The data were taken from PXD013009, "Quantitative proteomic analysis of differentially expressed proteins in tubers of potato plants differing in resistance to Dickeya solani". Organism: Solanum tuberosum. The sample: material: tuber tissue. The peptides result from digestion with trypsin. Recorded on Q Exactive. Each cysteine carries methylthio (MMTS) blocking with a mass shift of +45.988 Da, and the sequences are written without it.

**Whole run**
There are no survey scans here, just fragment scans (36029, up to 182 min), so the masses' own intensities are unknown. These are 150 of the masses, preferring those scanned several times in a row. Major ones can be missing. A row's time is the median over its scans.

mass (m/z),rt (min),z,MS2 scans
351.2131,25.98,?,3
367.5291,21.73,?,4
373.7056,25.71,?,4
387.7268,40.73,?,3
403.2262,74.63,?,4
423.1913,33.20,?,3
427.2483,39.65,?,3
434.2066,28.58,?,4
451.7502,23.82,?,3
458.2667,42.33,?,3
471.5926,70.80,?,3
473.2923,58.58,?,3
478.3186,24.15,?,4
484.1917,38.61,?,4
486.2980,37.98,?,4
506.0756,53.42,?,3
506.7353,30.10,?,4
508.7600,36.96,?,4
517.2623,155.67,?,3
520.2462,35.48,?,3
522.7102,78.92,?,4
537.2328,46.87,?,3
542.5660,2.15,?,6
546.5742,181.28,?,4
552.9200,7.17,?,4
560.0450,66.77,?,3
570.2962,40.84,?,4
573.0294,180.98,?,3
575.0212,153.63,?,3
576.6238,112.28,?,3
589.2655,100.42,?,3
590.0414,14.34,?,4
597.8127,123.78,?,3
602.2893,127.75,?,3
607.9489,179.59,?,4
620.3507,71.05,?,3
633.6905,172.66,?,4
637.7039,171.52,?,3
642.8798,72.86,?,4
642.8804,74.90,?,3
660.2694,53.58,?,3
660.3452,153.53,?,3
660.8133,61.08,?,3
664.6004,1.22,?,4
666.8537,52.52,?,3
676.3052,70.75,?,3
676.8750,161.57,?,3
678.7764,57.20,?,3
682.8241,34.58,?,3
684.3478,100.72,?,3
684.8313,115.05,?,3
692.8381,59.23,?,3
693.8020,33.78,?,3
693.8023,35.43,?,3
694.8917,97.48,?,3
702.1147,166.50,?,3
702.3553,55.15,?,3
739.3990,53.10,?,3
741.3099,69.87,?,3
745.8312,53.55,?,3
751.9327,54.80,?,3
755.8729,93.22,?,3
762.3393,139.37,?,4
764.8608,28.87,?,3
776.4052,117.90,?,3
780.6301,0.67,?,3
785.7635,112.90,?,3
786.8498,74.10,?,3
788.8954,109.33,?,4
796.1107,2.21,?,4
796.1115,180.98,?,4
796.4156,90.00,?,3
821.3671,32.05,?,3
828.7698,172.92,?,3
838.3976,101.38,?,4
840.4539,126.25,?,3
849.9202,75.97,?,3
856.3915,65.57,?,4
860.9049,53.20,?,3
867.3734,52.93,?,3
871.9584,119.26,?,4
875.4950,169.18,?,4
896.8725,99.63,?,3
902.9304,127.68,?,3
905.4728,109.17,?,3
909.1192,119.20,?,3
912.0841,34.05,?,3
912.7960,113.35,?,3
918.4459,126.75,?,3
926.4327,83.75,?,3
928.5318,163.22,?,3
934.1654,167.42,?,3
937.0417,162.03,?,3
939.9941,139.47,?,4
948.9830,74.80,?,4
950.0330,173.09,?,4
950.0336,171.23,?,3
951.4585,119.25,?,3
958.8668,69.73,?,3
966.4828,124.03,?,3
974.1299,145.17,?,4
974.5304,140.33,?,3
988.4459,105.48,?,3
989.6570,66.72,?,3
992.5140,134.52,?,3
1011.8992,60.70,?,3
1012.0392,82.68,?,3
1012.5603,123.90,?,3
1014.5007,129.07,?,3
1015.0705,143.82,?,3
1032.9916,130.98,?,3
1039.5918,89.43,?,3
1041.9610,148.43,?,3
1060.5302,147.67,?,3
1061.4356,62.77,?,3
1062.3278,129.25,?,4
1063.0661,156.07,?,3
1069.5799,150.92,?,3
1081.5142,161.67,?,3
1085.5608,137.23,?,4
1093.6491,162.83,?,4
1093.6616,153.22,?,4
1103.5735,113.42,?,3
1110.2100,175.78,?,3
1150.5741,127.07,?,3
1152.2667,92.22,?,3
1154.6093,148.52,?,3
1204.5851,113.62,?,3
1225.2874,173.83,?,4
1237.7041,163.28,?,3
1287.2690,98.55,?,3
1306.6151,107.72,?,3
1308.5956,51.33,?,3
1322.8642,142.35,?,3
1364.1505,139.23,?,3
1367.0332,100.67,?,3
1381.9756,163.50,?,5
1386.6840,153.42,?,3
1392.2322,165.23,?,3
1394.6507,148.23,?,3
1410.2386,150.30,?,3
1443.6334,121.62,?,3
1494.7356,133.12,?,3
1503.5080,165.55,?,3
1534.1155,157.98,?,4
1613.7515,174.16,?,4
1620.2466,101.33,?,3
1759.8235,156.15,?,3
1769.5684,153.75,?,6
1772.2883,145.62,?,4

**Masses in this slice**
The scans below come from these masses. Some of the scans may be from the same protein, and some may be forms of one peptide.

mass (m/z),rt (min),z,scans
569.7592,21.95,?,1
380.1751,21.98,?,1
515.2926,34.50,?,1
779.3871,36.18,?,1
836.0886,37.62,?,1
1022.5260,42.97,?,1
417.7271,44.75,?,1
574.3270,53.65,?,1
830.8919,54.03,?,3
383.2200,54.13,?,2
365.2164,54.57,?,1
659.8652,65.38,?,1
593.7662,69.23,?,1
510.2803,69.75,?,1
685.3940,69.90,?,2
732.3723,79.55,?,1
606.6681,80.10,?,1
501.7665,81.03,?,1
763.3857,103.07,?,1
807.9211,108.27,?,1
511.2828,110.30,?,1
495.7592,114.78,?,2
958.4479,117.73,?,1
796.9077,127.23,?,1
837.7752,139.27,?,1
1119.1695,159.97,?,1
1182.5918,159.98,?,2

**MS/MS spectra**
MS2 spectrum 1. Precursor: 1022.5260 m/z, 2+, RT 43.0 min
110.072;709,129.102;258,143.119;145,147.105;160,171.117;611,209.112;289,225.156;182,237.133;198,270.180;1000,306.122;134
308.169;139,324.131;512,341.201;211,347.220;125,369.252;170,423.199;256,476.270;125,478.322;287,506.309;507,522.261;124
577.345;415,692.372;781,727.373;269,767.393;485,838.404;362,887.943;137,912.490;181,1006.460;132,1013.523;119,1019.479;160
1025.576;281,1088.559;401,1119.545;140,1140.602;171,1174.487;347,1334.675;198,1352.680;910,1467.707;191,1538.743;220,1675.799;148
Sequence: AVVVHADPDDLGKGGHELSK, 0.99
Peak annotations: 110.072 (imm(H)), 129.102 (y1-H2O), 143.119 (a2), 237.133 (int VH), 270.180 (b3), 308.169 (int VHA), 324.131 (int HAD), 369.252 (b4), 423.199 (int VHAD), 476.270 (y4), 506.309 (b5), 577.345 (b6), 692.372 (b7), 727.373 (y7), 838.404 (y16^2), 887.943 (y17^2), 912.490 (y9), 1013.523 (p-H2O^2), 1019.479 (b10), 1025.576 (y10), 1140.602 (y11), 1334.675 (y13-H2O), 1352.680 (y13), 1467.707 (y14), 1538.743 (y15), 1675.799 (y16)

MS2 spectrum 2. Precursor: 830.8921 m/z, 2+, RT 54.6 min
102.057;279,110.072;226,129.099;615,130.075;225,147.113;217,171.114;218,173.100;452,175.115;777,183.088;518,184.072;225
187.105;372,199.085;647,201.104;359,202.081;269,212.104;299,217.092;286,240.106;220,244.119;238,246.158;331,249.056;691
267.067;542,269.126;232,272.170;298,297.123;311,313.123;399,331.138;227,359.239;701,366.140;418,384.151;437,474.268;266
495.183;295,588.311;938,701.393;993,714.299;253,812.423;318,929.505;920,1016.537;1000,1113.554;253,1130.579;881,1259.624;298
Sequence: EAGGSENSVEINDLAR, 0.99
Peak annotations: 102.057 (a1), 184.072 (int NS-H2O), 202.081 (int NS), 246.158 (y2), 297.123 (b4-H2O), 359.239 (y3), 384.151 (b5-H2O), 474.268 (y4), 588.311 (y5), 701.393 (y6), 812.423 (y7-H2O), 929.505 (y8), 1016.537 (y9), 1113.554 (y10-NH3), 1130.579 (y10), 1259.624 (y11)

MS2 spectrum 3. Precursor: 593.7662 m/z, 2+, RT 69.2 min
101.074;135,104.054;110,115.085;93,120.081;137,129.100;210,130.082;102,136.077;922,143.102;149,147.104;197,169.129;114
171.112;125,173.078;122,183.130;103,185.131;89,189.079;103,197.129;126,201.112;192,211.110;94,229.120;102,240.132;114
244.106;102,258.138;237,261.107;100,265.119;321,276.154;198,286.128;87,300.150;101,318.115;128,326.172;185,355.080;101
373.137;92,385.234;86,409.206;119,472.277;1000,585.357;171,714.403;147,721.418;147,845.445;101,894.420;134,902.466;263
Sequence: YEDAADLFDK, 0.60
Peak annotations: 120.081 (imm(F)), 136.077 (imm(Y)), 265.119 (a2), 373.137 (int DAAD), 409.206 (y3), 894.420 (y8)

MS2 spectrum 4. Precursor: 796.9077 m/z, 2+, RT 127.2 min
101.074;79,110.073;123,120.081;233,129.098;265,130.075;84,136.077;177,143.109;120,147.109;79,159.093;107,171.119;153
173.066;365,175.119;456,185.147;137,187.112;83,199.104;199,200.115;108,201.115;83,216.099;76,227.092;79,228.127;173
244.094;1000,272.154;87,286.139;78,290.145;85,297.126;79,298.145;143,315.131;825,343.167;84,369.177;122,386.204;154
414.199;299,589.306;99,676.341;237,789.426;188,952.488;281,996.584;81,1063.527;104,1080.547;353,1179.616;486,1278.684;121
Sequence: DGAAVVQYLSWLDR, 0.99
Peak annotations: 136.077 (imm(Y)), 159.093 (imm(W)), 175.119 (y1), 216.099 (a3), 244.094 (b3), 290.145 (y2), 315.131 (b4), 386.204 (y3-NH3), 414.199 (b5), 589.306 (y4), 676.341 (y5), 789.426 (y6), 952.488 (y7), 1063.527 (y8-NH3), 1080.547 (y8), 1179.616 (y9), 1278.684 (y10)

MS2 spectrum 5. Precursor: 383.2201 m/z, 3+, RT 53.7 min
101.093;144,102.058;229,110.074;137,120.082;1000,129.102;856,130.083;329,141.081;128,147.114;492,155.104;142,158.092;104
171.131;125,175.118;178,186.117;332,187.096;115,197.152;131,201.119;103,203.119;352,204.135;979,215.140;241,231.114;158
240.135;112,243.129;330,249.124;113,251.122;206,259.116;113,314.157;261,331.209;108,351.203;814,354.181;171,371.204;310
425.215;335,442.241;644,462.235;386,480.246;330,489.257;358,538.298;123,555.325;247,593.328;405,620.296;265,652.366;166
Sequence: KQNALLEFGK, 0.99
Peak annotations: 120.082 (imm(F)), 129.102 (y1-H2O), 147.114 (y1), 204.135 (y2), 240.135 (b2-NH3), 351.203 (y3), 354.181 (b3-NH3), 371.204 (b3), 425.215 (b4-NH3), 442.241 (b4), 462.235 (y4-H2O), 480.246 (y4), 538.298 (b5-NH3), 555.325 (b5), 593.328 (y5)

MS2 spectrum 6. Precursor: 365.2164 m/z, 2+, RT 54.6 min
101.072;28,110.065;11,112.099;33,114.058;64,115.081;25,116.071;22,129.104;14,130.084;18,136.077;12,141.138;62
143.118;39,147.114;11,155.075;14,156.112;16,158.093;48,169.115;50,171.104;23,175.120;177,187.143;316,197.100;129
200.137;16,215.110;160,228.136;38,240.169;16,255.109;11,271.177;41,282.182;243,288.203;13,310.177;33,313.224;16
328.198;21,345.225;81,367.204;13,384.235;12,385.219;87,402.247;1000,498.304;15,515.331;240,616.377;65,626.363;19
Sequence: [+42.0106]-ATLGGIR, 0.99
Peak annotations: 158.093 (y1-NH3), 175.120 (y1), 228.136 (int LGG), 271.177 (y2-NH3), 288.203 (y2), 310.177 (b3-H2O), 328.198 (y3-NH3), 345.225 (y3), 384.235 (y4-H2O), 385.219 (y4-NH3), 402.247 (y4), 498.304 (y5-NH3), 515.331 (y5), 616.377 (y6)

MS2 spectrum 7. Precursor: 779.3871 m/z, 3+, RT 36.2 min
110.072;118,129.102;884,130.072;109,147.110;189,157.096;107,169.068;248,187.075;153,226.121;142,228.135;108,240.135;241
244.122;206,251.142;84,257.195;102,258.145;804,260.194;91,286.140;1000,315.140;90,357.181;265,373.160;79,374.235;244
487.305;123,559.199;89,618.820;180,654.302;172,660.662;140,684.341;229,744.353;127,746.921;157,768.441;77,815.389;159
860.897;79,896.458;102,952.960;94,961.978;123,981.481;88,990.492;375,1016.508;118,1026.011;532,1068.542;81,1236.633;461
Sequence: [+42.0106]-SGVAGGEEDKKPAGDQSGHINLK, 0.99
Peak annotations: 110.072 (imm(H)), 129.102 (y1-H2O), 147.110 (y1), 157.096 (int GV), 187.075 (b2), 228.135 (int IN), 257.195 (int KK), 258.145 (a3), 260.194 (y2), 286.140 (b3), 357.181 (b4), 374.235 (y3), 618.820 (y12^2), 654.302 (b14-H2O^2), 684.341 (y20^3), 746.921 (y14^2), 768.441 (y7), 952.960 (y18-H2O^2), 961.978 (y18^2), 981.481 (y19-H2O^2), 990.492 (y19^2), 1026.011 (y20^2), 1068.542 (y10), 1236.633 (y12)

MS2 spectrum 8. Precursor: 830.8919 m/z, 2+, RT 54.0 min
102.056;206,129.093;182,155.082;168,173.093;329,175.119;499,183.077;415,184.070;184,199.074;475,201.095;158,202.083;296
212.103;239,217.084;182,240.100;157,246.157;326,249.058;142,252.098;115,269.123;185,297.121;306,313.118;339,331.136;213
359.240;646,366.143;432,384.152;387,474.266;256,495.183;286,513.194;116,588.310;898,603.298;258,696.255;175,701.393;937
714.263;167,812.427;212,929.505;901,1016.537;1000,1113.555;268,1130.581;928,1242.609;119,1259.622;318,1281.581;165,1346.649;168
The same precursor as scan 2. The peaks in common include that scan's y3, y4, y5, y6, y8, y9, y10 and y11.
Sequence: EAGGSENSVEINDLAR, 0.99
Peak annotations: 102.056 (a1), 173.093 (a2), 175.119 (y1), 183.077 (b2-H2O), 184.070 (int NS-H2O), 202.083 (int NS), 217.084 (int SE), 240.100 (b3-H2O), 246.157 (y2), 297.121 (b4-H2O), 359.240 (y3), 384.152 (b5-H2O), 474.266 (y4), 513.194 (b6-H2O), 588.310 (y5), 701.393 (y6), 714.263 (b8-H2O), 812.427 (y7-H2O), 929.505 (y8), 1016.537 (y9), 1113.555 (y10-NH3), 1130.581 (y10), 1259.622 (y11), 1346.649 (y12)

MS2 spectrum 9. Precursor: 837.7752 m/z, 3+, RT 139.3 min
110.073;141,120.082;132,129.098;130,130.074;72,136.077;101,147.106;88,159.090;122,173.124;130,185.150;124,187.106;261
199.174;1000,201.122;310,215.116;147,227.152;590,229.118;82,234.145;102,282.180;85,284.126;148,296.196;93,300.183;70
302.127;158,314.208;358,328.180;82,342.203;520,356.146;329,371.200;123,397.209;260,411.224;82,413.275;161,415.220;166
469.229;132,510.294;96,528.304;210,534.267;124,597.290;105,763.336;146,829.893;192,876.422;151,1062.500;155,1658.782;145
Sequence: LIDVSLLVPEEIQWLNDYHSK, 0.90
Peak annotations: 110.073 (imm(H)), 136.077 (imm(Y)), 159.090 (imm(W)), 234.145 (y2), 314.208 (a3), 342.203 (b3), 356.146 (int PEE), 371.200 (y3), 413.275 (int VSLL), 415.220 (int IDVS), 469.229 (int PEEI), 510.294 (b5-H2O), 528.304 (b5), 534.267 (y4), 597.290 (int PEEIQ), 763.336 (y6), 829.893 (y13^2), 876.422 (y7), 1062.500 (y8), 1658.782 (y13)

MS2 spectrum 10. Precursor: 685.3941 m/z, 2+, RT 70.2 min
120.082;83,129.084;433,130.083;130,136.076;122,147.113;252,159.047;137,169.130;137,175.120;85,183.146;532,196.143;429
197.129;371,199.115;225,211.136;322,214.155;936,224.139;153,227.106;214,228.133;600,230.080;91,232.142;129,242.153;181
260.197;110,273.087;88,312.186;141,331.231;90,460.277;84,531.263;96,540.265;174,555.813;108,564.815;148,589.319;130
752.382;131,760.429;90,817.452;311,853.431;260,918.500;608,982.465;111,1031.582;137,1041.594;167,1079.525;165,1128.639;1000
Sequence: QIPLTGSQSIIGR, 0.99
Peak annotations: 175.120 (y1), 214.155 (a2), 224.139 (b2-H2O), 232.142 (y2), 242.153 (b2), 555.813 (y11-H2O^2), 564.815 (y11^2), 760.429 (y7), 817.452 (y8), 918.500 (y9), 1031.582 (y10), 1128.639 (y11)

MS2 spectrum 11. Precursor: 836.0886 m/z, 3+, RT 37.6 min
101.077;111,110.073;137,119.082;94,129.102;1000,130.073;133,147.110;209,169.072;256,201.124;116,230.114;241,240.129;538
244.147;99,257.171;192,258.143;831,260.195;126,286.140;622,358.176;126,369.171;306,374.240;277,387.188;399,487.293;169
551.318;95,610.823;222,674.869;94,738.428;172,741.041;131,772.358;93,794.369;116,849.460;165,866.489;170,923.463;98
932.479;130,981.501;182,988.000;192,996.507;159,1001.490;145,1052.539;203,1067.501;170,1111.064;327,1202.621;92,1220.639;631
Sequence: [+42.0106]-SGVTQQEEEKKPAADQGGHINLK, 0.99
Peak annotations: 110.073 (imm(H)), 129.102 (y1-H2O), 147.110 (y1), 201.124 (int VT), 230.114 (int TQ), 258.143 (a3), 260.195 (y2), 286.140 (b3), 369.171 (b4-H2O), 374.240 (y3), 387.188 (b4), 610.823 (y12^2), 674.869 (y13^2), 738.428 (y7), 741.041 (y20^3), 772.358 (b7), 849.460 (y8-NH3), 866.489 (y8), 923.463 (y17-H2O^2), 932.479 (y17^2), 981.501 (y9), 988.000 (y18-NH3^2), 996.507 (y18^2), 1052.539 (y10), 1111.064 (y20^2), 1202.621 (y12-H2O), 1220.639 (y12)

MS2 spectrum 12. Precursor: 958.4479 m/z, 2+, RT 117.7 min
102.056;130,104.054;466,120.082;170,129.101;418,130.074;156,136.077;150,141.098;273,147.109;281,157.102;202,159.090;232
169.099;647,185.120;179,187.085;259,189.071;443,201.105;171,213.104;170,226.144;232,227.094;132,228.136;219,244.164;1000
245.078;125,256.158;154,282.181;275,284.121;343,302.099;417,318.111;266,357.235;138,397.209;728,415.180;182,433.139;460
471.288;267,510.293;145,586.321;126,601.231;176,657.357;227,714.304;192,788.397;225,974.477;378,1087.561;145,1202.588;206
Sequence: MGEDPALDIWMADNLPK, 0.99
Peak annotations: 102.056 (imm(E)), 104.054 (imm(M)), 129.101 (y1-H2O), 159.090 (imm(W)), 169.099 (int PA), 189.071 (b2), 228.136 (int NL), 244.164 (y2), 245.078 (int ED), 282.181 (int PAL), 302.099 (int GED), 318.111 (b3), 397.209 (int DPAL), 433.139 (b4), 471.288 (y4), 510.293 (int PALDI), 586.321 (y5), 601.231 (b6), 657.357 (y6), 788.397 (y7), 974.477 (y8), 1087.561 (y9), 1202.588 (y10)

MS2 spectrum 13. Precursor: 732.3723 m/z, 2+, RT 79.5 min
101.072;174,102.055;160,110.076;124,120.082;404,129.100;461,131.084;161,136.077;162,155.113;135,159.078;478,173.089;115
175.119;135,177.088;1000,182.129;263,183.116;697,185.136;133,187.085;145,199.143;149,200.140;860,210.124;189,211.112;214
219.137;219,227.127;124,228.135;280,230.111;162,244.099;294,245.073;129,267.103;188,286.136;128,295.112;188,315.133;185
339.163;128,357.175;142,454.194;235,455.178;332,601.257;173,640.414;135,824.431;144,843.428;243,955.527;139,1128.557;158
Sequence: QVEDFKLIGDAASA, 0.60
Peak annotations: 101.072 (a1), 102.055 (imm(E)), 120.082 (imm(F)), 159.078 (y2-H2O), 177.088 (y2), 200.140 (a2), 210.124 (b2-H2O), 228.135 (b2), 230.111 (y3-H2O), 315.133 (int GDAA), 339.163 (b3-H2O), 357.175 (b3), 454.194 (b4-H2O), 455.178 (b4-NH3), 601.257 (b5-H2O), 843.428 (b7-NH3), 955.527 (b8-H2O), 1128.557 (b10-NH3)

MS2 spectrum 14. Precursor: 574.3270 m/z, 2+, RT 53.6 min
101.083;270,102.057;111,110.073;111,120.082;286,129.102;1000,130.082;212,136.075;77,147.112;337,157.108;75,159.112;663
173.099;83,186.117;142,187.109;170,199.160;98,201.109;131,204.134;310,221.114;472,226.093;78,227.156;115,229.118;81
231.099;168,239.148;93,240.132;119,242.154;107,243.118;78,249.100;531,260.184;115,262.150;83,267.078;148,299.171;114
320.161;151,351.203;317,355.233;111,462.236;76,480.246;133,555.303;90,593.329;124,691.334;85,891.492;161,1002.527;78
The same neutral mass as scan 5, in a different charge state and at about the same time. Recurring here: that scan's y1, y2, y3, y4 and y5.
Sequence: KQNALLEFGK, 0.99
Peak annotations: 120.082 (imm(F)), 129.102 (y1-H2O), 147.112 (y1), 187.109 (y2-NH3), 204.134 (y2), 239.148 (b2-H2O), 240.132 (b2-NH3), 299.171 (int NAL), 351.203 (y3), 462.236 (y4-H2O), 480.246 (y4), 593.329 (y5), 891.492 (y8), 1002.527 (y9-NH3)

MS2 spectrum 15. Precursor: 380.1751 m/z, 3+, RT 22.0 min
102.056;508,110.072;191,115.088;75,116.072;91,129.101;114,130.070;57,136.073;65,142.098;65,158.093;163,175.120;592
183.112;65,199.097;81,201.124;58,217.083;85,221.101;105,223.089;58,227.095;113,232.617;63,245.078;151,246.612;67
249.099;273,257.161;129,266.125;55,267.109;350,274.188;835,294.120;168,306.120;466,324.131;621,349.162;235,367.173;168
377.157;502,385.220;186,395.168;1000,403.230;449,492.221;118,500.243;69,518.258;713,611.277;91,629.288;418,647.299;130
Sequence: EHGAPEDEVR, 0.99
Peak annotations: 102.056 (a1), 110.072 (imm(H)), 158.093 (y1-NH3), 175.120 (y1), 217.083 (int ED-CO), 245.078 (int ED), 246.612 (b5^2), 249.099 (b2-H2O), 257.161 (y2-NH3), 266.125 (int HGA), 267.109 (b2), 274.188 (y2), 306.120 (b3-H2O), 324.131 (b3), 367.173 (a4), 377.157 (b4-H2O), 385.220 (y3-H2O), 395.168 (b4), 403.230 (y3), 492.221 (b5), 500.243 (y4-H2O), 518.258 (y4), 629.288 (y5-H2O), 647.299 (y5)

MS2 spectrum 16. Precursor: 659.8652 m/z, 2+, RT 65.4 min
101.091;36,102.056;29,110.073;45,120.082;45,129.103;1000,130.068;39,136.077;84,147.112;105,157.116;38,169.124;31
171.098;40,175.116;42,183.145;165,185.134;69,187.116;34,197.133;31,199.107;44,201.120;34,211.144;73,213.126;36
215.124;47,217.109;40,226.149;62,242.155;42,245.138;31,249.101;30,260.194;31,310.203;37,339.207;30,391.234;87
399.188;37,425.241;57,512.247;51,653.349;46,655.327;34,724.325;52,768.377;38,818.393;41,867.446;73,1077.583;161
Sequence: [+42.0106]-AKPIVDTEYIK, 0.99
Peak annotations: 102.056 (imm(E)), 129.103 (y1-H2O), 136.077 (imm(Y)), 147.112 (y1), 242.155 (b2), 260.194 (y2), 339.207 (b3), 425.241 (int PIVD), 653.349 (y5), 655.327 (int PIVDTE), 768.377 (y6), 867.446 (y7), 1077.583 (y9)

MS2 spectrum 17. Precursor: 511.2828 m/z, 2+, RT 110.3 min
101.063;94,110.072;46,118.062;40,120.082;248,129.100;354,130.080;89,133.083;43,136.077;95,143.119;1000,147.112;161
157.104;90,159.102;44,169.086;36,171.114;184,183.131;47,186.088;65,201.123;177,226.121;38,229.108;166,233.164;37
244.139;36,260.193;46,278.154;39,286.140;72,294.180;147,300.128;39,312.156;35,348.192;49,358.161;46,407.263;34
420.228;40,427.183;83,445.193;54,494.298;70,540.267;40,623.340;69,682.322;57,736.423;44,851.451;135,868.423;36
Sequence: GIDIESLFK, 0.99
Peak annotations: 120.082 (imm(F)), 143.119 (a2), 147.112 (y1), 171.114 (b2), 201.123 (int SL), 286.140 (b3), 294.180 (y2), 348.192 (int SLF), 358.161 (int DIE), 407.263 (y3), 445.193 (int DIES), 494.298 (y4), 623.340 (y5), 736.423 (y6), 851.451 (y7)

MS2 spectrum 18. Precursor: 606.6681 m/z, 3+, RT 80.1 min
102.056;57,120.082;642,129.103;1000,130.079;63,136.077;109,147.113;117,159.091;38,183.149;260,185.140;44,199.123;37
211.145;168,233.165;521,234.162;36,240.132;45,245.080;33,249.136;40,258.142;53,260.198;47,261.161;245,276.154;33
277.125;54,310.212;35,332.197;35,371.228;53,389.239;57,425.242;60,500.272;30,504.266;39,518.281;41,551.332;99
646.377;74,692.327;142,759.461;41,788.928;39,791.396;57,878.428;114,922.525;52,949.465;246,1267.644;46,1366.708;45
Against scan 16, the neutral mass is about 499.27 Da heavier. The peaks in common include that scan's y1. Shifted by that mass: scan 16's y2 to 759.461 (y6 here), y6 to 1267.644 (y10 here), y7 to 1366.708 (y11 here).
Sequence: [+42.0106]-AKPIVDTEYIKEIEK, 0.99
Peak annotations: 102.056 (imm(E)), 129.103 (y1-H2O), 136.077 (imm(Y)), 147.113 (y1), 258.142 (y2-H2O), 276.154 (y2), 371.228 (y3-H2O), 389.239 (y3), 500.272 (y4-H2O), 518.281 (y4), 646.377 (y5), 759.461 (y6), 788.928 (y13^2), 922.525 (y7), 1267.644 (y10), 1366.708 (y11)

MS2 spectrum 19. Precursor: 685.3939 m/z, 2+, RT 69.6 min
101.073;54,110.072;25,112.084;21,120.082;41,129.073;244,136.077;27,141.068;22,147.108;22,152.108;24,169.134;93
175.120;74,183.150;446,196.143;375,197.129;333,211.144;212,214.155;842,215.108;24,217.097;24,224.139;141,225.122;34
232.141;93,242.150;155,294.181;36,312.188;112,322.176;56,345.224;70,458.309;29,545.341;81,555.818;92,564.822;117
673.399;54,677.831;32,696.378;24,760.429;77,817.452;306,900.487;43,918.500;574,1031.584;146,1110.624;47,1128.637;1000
The same precursor as scan 10. Recurring here: that scan's y1, y2, y7, y8, y9, y10, y11 and y11^2.
Sequence: QIPLTGSQSIIGR, 0.99
Peak annotations: 101.073 (a1), 175.120 (y1), 183.150 (int IP-CO), 211.144 (int IP), 214.155 (a2), 224.139 (b2-H2O), 225.122 (b2-NH3), 232.141 (y2), 242.150 (b2), 322.176 (b3-NH3), 345.224 (y3), 458.309 (y4), 545.341 (y5), 555.818 (y11-H2O^2), 564.822 (y11^2), 673.399 (y6), 760.429 (y7), 817.452 (y8), 900.487 (y9-H2O), 918.500 (y9), 1031.584 (y10), 1110.624 (y11-H2O), 1128.637 (y11)

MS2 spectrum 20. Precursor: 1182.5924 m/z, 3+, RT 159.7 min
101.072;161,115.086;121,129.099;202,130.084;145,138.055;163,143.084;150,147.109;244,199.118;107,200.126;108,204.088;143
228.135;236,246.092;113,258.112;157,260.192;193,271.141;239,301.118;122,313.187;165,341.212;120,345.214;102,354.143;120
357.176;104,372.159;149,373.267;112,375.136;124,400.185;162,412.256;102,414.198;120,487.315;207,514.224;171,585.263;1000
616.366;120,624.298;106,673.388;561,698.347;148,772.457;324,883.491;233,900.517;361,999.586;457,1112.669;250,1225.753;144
Sequence: VQENALTGTTTELDDASEANMELLVQVGENLLK, 0.90
Peak annotations: 101.072 (imm(Q)), 228.135 (b2), 357.176 (b3), 375.136 (int NME), 400.185 (int VGEN), 414.198 (int QVGE), 616.366 (y5), 673.388 (y6), 772.457 (y7), 883.491 (y8-NH3), 900.517 (y8), 999.586 (y9), 1112.669 (y10), 1225.753 (y11)

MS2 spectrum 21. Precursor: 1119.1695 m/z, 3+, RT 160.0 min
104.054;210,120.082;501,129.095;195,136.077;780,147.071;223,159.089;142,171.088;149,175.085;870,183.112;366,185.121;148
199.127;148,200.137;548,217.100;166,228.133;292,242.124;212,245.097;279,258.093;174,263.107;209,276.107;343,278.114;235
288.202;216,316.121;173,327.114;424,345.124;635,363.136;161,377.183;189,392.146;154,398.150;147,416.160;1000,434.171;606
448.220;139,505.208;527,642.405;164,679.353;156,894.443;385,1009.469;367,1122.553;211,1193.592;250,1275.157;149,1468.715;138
Sequence: M[+15.9949]TNAASSYMTDYYLSTAFQALDSQNNYLR, 0.90
Peak annotations: 104.054 (imm(M)), 120.082 (imm(F)), 136.077 (imm(Y)), 278.114 (int NY), 288.202 (y2), 345.124 (b3-H2O), 363.136 (b3), 416.160 (b4-H2O), 434.171 (b4), 448.220 (int TAFQ), 505.208 (b5), 679.353 (y5), 894.443 (y7), 1009.469 (y8), 1122.553 (y9), 1193.592 (y10), 1468.715 (y12)

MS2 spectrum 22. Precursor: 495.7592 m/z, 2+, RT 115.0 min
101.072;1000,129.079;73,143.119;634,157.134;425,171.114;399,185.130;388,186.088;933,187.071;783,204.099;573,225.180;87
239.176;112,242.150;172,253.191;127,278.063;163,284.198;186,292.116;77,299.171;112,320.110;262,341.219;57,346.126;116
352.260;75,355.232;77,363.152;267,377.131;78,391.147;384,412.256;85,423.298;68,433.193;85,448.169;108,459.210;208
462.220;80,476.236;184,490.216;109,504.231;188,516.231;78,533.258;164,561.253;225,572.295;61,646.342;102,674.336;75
Sequence: IACGIIGLQG, 0.98
Peak annotations: 101.072 (imm(Q)), 157.134 (a2), 185.130 (b2), 186.088 (y2-H2O), 187.071 (y2-NH3), 204.099 (y2), 278.063 (int ACG), 284.198 (int GII), 299.171 (y3-H2O), 320.110 (int CGI), 341.219 (int GIIG), 363.152 (a4), 391.147 (b4), 412.256 (int IGLQ), 433.193 (int CGII), 476.236 (a5), 504.231 (b5), 646.342 (a7), 674.336 (b7)

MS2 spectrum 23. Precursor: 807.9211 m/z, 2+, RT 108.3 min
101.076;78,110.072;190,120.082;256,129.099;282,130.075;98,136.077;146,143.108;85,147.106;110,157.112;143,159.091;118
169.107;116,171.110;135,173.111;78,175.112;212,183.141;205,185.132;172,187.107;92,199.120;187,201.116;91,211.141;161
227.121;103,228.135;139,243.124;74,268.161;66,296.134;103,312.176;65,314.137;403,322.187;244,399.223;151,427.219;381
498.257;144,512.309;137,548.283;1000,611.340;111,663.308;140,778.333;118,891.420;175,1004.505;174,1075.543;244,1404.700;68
Sequence: LPTDIALLDDPEFR, 0.99
Peak annotations: 120.082 (imm(F)), 314.137 (int PTD), 322.187 (y2), 399.223 (a4), 427.219 (b4), 498.257 (int PTDIA), 548.283 (y4), 611.340 (b6), 663.308 (y5), 778.333 (y6), 891.420 (y7), 1004.505 (y8), 1075.543 (y9), 1404.700 (y12)

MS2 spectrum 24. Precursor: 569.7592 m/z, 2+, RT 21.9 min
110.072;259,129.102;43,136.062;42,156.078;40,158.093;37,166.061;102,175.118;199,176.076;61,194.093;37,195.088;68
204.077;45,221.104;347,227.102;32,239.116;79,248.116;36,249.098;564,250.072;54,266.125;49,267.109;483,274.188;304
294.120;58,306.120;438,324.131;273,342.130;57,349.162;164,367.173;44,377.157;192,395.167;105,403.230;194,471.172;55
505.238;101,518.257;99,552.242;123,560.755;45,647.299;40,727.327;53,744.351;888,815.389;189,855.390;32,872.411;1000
Same neutral mass as scan 15, in a different charge state and at about the same time. Shared peaks include scan 15's b2, b3, b4, y1, y2, y3, y4 and y5.
Sequence: EHGAPEDEVR, 0.99
Peak annotations: 110.072 (imm(H)), 158.093 (y1-NH3), 175.118 (y1), 195.088 (int HG), 227.102 (int PE), 239.116 (a2), 249.098 (b2-H2O), 266.125 (int HGA), 267.109 (b2), 274.188 (y2), 306.120 (b3-H2O), 324.131 (b3), 342.130 (int PED), 367.173 (a4), 377.157 (b4-H2O), 395.167 (b4), 403.230 (y3), 471.172 (int PEDE), 505.238 (y9^2), 518.257 (y4), 560.755 (p-H2O^2), 647.299 (y5), 727.327 (y6-NH3), 744.351 (y6), 815.389 (y7), 855.390 (y8-NH3), 872.411 (y8)

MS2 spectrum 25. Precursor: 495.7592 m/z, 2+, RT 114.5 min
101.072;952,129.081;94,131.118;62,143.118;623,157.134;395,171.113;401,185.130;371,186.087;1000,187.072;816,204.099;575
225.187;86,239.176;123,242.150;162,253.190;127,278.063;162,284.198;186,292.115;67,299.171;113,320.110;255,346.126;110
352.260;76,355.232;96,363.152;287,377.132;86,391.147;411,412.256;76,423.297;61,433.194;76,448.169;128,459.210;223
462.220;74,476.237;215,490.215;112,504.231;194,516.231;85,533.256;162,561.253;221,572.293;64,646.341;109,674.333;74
The same precursor as scan 22. The peaks in common include that scan's b2, b4, b5, b7 and y2.
Sequence: IACGIIGLQG, 0.98
Peak annotations: 101.072 (imm(Q)), 157.134 (a2), 185.130 (b2), 186.087 (y2-H2O), 187.072 (y2-NH3), 204.099 (y2), 278.063 (int ACG), 284.198 (int GII), 299.171 (y3-H2O), 320.110 (int CGI), 363.152 (a4), 391.147 (b4), 412.256 (int IGLQ), 433.194 (int CGII), 476.237 (a5), 504.231 (b5), 646.341 (a7), 674.333 (b7)

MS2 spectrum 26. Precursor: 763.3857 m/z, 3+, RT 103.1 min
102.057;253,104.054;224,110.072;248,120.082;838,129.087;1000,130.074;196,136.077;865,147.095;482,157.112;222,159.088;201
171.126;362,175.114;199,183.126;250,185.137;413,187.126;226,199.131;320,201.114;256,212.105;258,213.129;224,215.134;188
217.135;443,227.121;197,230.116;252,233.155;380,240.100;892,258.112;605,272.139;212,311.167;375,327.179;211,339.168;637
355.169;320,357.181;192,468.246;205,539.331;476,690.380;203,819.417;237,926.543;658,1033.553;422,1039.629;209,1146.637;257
Sequence: EQVVAGTMYYITLEATEGGKK, 0.90
Peak annotations: 102.057 (a1), 104.054 (imm(M)), 136.077 (imm(Y)), 230.116 (a2), 240.100 (b2-H2O), 258.112 (b2), 339.168 (b3-H2O), 357.181 (b3), 690.380 (y7), 819.417 (y8), 1033.553 (y10), 1146.637 (y11)

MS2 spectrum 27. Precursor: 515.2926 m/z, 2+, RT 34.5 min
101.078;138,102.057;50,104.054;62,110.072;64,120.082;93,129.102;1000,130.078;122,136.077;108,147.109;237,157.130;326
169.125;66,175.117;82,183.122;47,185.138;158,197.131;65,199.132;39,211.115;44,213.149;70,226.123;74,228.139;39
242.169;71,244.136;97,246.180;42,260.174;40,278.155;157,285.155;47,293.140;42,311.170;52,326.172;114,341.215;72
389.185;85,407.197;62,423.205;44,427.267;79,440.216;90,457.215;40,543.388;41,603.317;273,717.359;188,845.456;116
Sequence: ALKNPVEMK, 0.99
Peak annotations: 102.057 (imm(E)), 104.054 (imm(M)), 129.102 (y1-H2O), 278.155 (y2), 311.170 (int NPV), 326.172 (int PVE), 389.185 (y3-H2O), 407.197 (y3), 427.267 (b4), 440.216 (int NPVE), 457.215 (int PVEM), 603.317 (y5), 717.359 (y6), 845.456 (y7)

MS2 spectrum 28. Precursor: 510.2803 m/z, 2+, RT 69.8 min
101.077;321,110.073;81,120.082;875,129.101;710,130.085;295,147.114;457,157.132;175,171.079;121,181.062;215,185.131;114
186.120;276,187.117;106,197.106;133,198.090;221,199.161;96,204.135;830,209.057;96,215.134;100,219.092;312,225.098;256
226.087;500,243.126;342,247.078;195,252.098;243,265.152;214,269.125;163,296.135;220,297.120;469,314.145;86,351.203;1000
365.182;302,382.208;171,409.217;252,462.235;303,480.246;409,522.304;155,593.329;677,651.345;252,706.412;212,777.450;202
Against scan 5, this peptide measures about 128.09 Da lighter. Recurring here: that scan's y1, y2, y3, y4 and y5. Shifted by that mass: that scan's b4 to 314.145 (b3 here).
Sequence: QNALLEFGK, 0.99
Peak annotations: 120.082 (imm(F)), 129.101 (y1-H2O), 130.085 (y1-NH3), 147.114 (y1), 204.135 (y2), 225.098 (b2-H2O), 296.135 (b3-H2O), 297.120 (b3-NH3), 314.145 (b3), 351.203 (y3), 409.217 (b4-H2O), 462.235 (y4-H2O), 480.246 (y4), 522.304 (b5-H2O), 593.329 (y5), 651.345 (b6-H2O), 706.412 (y6), 777.450 (y7)

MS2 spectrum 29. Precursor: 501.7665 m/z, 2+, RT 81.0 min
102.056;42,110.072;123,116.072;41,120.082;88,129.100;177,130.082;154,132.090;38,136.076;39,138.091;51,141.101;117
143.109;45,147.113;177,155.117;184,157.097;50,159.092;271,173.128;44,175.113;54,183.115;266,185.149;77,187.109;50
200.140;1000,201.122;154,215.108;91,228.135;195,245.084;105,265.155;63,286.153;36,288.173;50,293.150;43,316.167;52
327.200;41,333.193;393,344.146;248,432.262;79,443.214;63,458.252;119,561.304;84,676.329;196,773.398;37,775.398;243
Sequence: NLVDEVWK, 0.99
Peak annotations: 102.056 (imm(E)), 147.113 (y1), 159.092 (imm(W)), 200.140 (a2), 228.135 (b2), 286.153 (int VW), 316.167 (y2-NH3), 327.200 (b3), 333.193 (y2), 344.146 (int VDE), 432.262 (y3), 443.214 (int VDEV), 561.304 (y4), 676.329 (y5), 775.398 (y6)

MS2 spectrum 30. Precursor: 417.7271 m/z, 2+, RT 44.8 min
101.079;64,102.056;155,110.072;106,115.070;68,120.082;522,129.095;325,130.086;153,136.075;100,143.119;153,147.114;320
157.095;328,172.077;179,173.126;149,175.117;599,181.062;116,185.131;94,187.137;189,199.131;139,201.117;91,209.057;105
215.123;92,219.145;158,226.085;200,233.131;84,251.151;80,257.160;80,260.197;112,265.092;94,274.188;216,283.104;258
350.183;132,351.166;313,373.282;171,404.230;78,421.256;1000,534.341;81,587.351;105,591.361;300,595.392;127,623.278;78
Sequence: ENGIFVR, 0.99
Peak annotations: 102.056 (a1), 120.082 (imm(F)), 175.117 (y1), 226.085 (b2-H2O), 257.160 (y2-NH3), 274.188 (y2), 283.104 (b3-H2O), 404.230 (y3-NH3), 421.256 (y3), 534.341 (y4), 591.361 (y5)

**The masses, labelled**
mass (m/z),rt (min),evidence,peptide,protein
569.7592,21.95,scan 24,EHGAPEDEVR,Superoxide dismutase [Cu-Zn] (M1AQ00)
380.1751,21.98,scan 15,EHGAPEDEVR,Superoxide dismutase [Cu-Zn] (M1AQ00)
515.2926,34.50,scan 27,ALKNPVEMK,Xaa-Pro aminopeptidase 2 (M0ZZL1)
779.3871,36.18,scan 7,[+42.0106]-SGVAGGEEDKKPAGDQSGHINLK,a variant or close relative of Small ubiquitin-related modifier (A0ABQ7UVV2)
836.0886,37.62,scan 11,[+42.0106]-SGVTQQEEEKKPAADQGGHINLK,Small ubiquitin-related modifier (A0ABQ7UVV2)
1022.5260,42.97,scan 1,AVVVHADPDDLGKGGHELSK,Superoxide dismutase [Cu-Zn] (M1AQ00)
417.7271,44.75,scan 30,ENGIFVR,Xaa-Pro aminopeptidase 2 (M0ZZL1)
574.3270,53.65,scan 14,KQNALLEFGK,Cysteine proteinase inhibitor (A0ABQ7WJ42)
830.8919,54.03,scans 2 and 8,EAGGSENSVEINDLAR,Cysteine proteinase inhibitor (A0ABQ7WJ42)
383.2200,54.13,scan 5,KQNALLEFGK,Cysteine proteinase inhibitor (A0ABQ7WJ42)
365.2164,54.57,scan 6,[+42.0106]-ATLGGIR,Cysteine proteinase inhibitor (A0ABQ7WJ42)
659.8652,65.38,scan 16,[+42.0106]-AKPIVDTEYIK,Plant heme peroxidase family profile domain-containing protein (A0ABQ7TXL7)
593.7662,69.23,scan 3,YEDAADLFDK (uncertain),"Alpha-soluble NSF attachment protein (Q9M5P8), if the peptide is right"
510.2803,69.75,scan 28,QNALLEFGK,Cysteine proteinase inhibitor (A0ABQ7WJ42)
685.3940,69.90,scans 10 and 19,QIPLTGSQSIIGR,Superoxide dismutase [Cu-Zn] (M1AQ00)
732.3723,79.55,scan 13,QVEDFKLIGDAASA (uncertain),"Cysteine proteinase inhibitor (A0ABQ7WJ42), if the peptide is right"
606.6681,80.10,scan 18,[+42.0106]-AKPIVDTEYIKEIEK,Plant heme peroxidase family profile domain-containing protein (A0ABQ7TXL7)
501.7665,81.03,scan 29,NLVDEVWK,Xaa-Pro aminopeptidase 2 (M0ZZL1)
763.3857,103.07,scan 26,EQVVAGTMYYITLEATEGGKK,Cysteine proteinase inhibitor (A0ABQ7WJ42)
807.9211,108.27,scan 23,LPTDIALLDDPEFR,Plant heme peroxidase family profile domain-containing protein (A0ABQ7TXL7)
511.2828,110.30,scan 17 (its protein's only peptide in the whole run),GIDIESLFK,Glutamate dehydrogenase (A0ABQ7WI14) (rests on one peptide)
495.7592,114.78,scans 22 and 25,IACGIIGLQG,Superoxide dismutase [Cu-Zn] (M1AQ00)
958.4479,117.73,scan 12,MGEDPALDIWMADNLPK,Xaa-Pro aminopeptidase 2 (M0ZZL1)
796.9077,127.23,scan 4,DGAAVVQYLSWLDR,a variant or close relative of Xaa-Pro aminopeptidase 2 (M0ZZL1)
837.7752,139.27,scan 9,LIDVSLLVPEEIQWLNDYHSK,Xaa-Pro aminopeptidase 2 (M0ZZL1)
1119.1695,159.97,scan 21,M[+15.9949]TNAASSYMTDYYLSTAFQALDSQNNYLR,Patatin group C (Q2VBJ5)
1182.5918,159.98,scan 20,VQENALTGTTTELDDASEANMELLVQVGENLLK,Patatin group C (Q2VBJ5)

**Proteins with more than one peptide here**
- Scans 1, 10, 15, 19, 22, 24 and 25: 4 peptides of Superoxide dismutase [Cu-Zn] (M1AQ00). These scans cover residues 69-78, 102-134 and 143-152 of its 152 residues.
- Scans 2, 5, 6, 8, 14, 26 and 28: 5 peptides of Cysteine proteinase inhibitor (KY290_000369, A0ABQ7WJ42). These scans cover residues 2-24, 33-42 and 48-68 of its 98 residues. Scan 13 may belong here too.
- Scans 4, 9, 12, 27, 29 and 30: 6 peptides of Xaa-Pro aminopeptidase 2 (M0ZZL1) or of its close relatives.
- Scans 7 and 11: 2 peptides of Small ubiquitin-related modifier (KY290_026239, A0ABQ7UVV2) or of its close relatives.
- Scans 16, 18 and 23: 3 peptides of Plant heme peroxidase family profile domain-containing protein (KY290_038050, A0ABQ7TXL7). These scans cover residues 2-16 and 202-215 of its 287 residues.
- Scans 20 and 21: 2 peptides of Patatin group C (Q2VBJ5). These scans cover residues 36-97 of its 132 residues.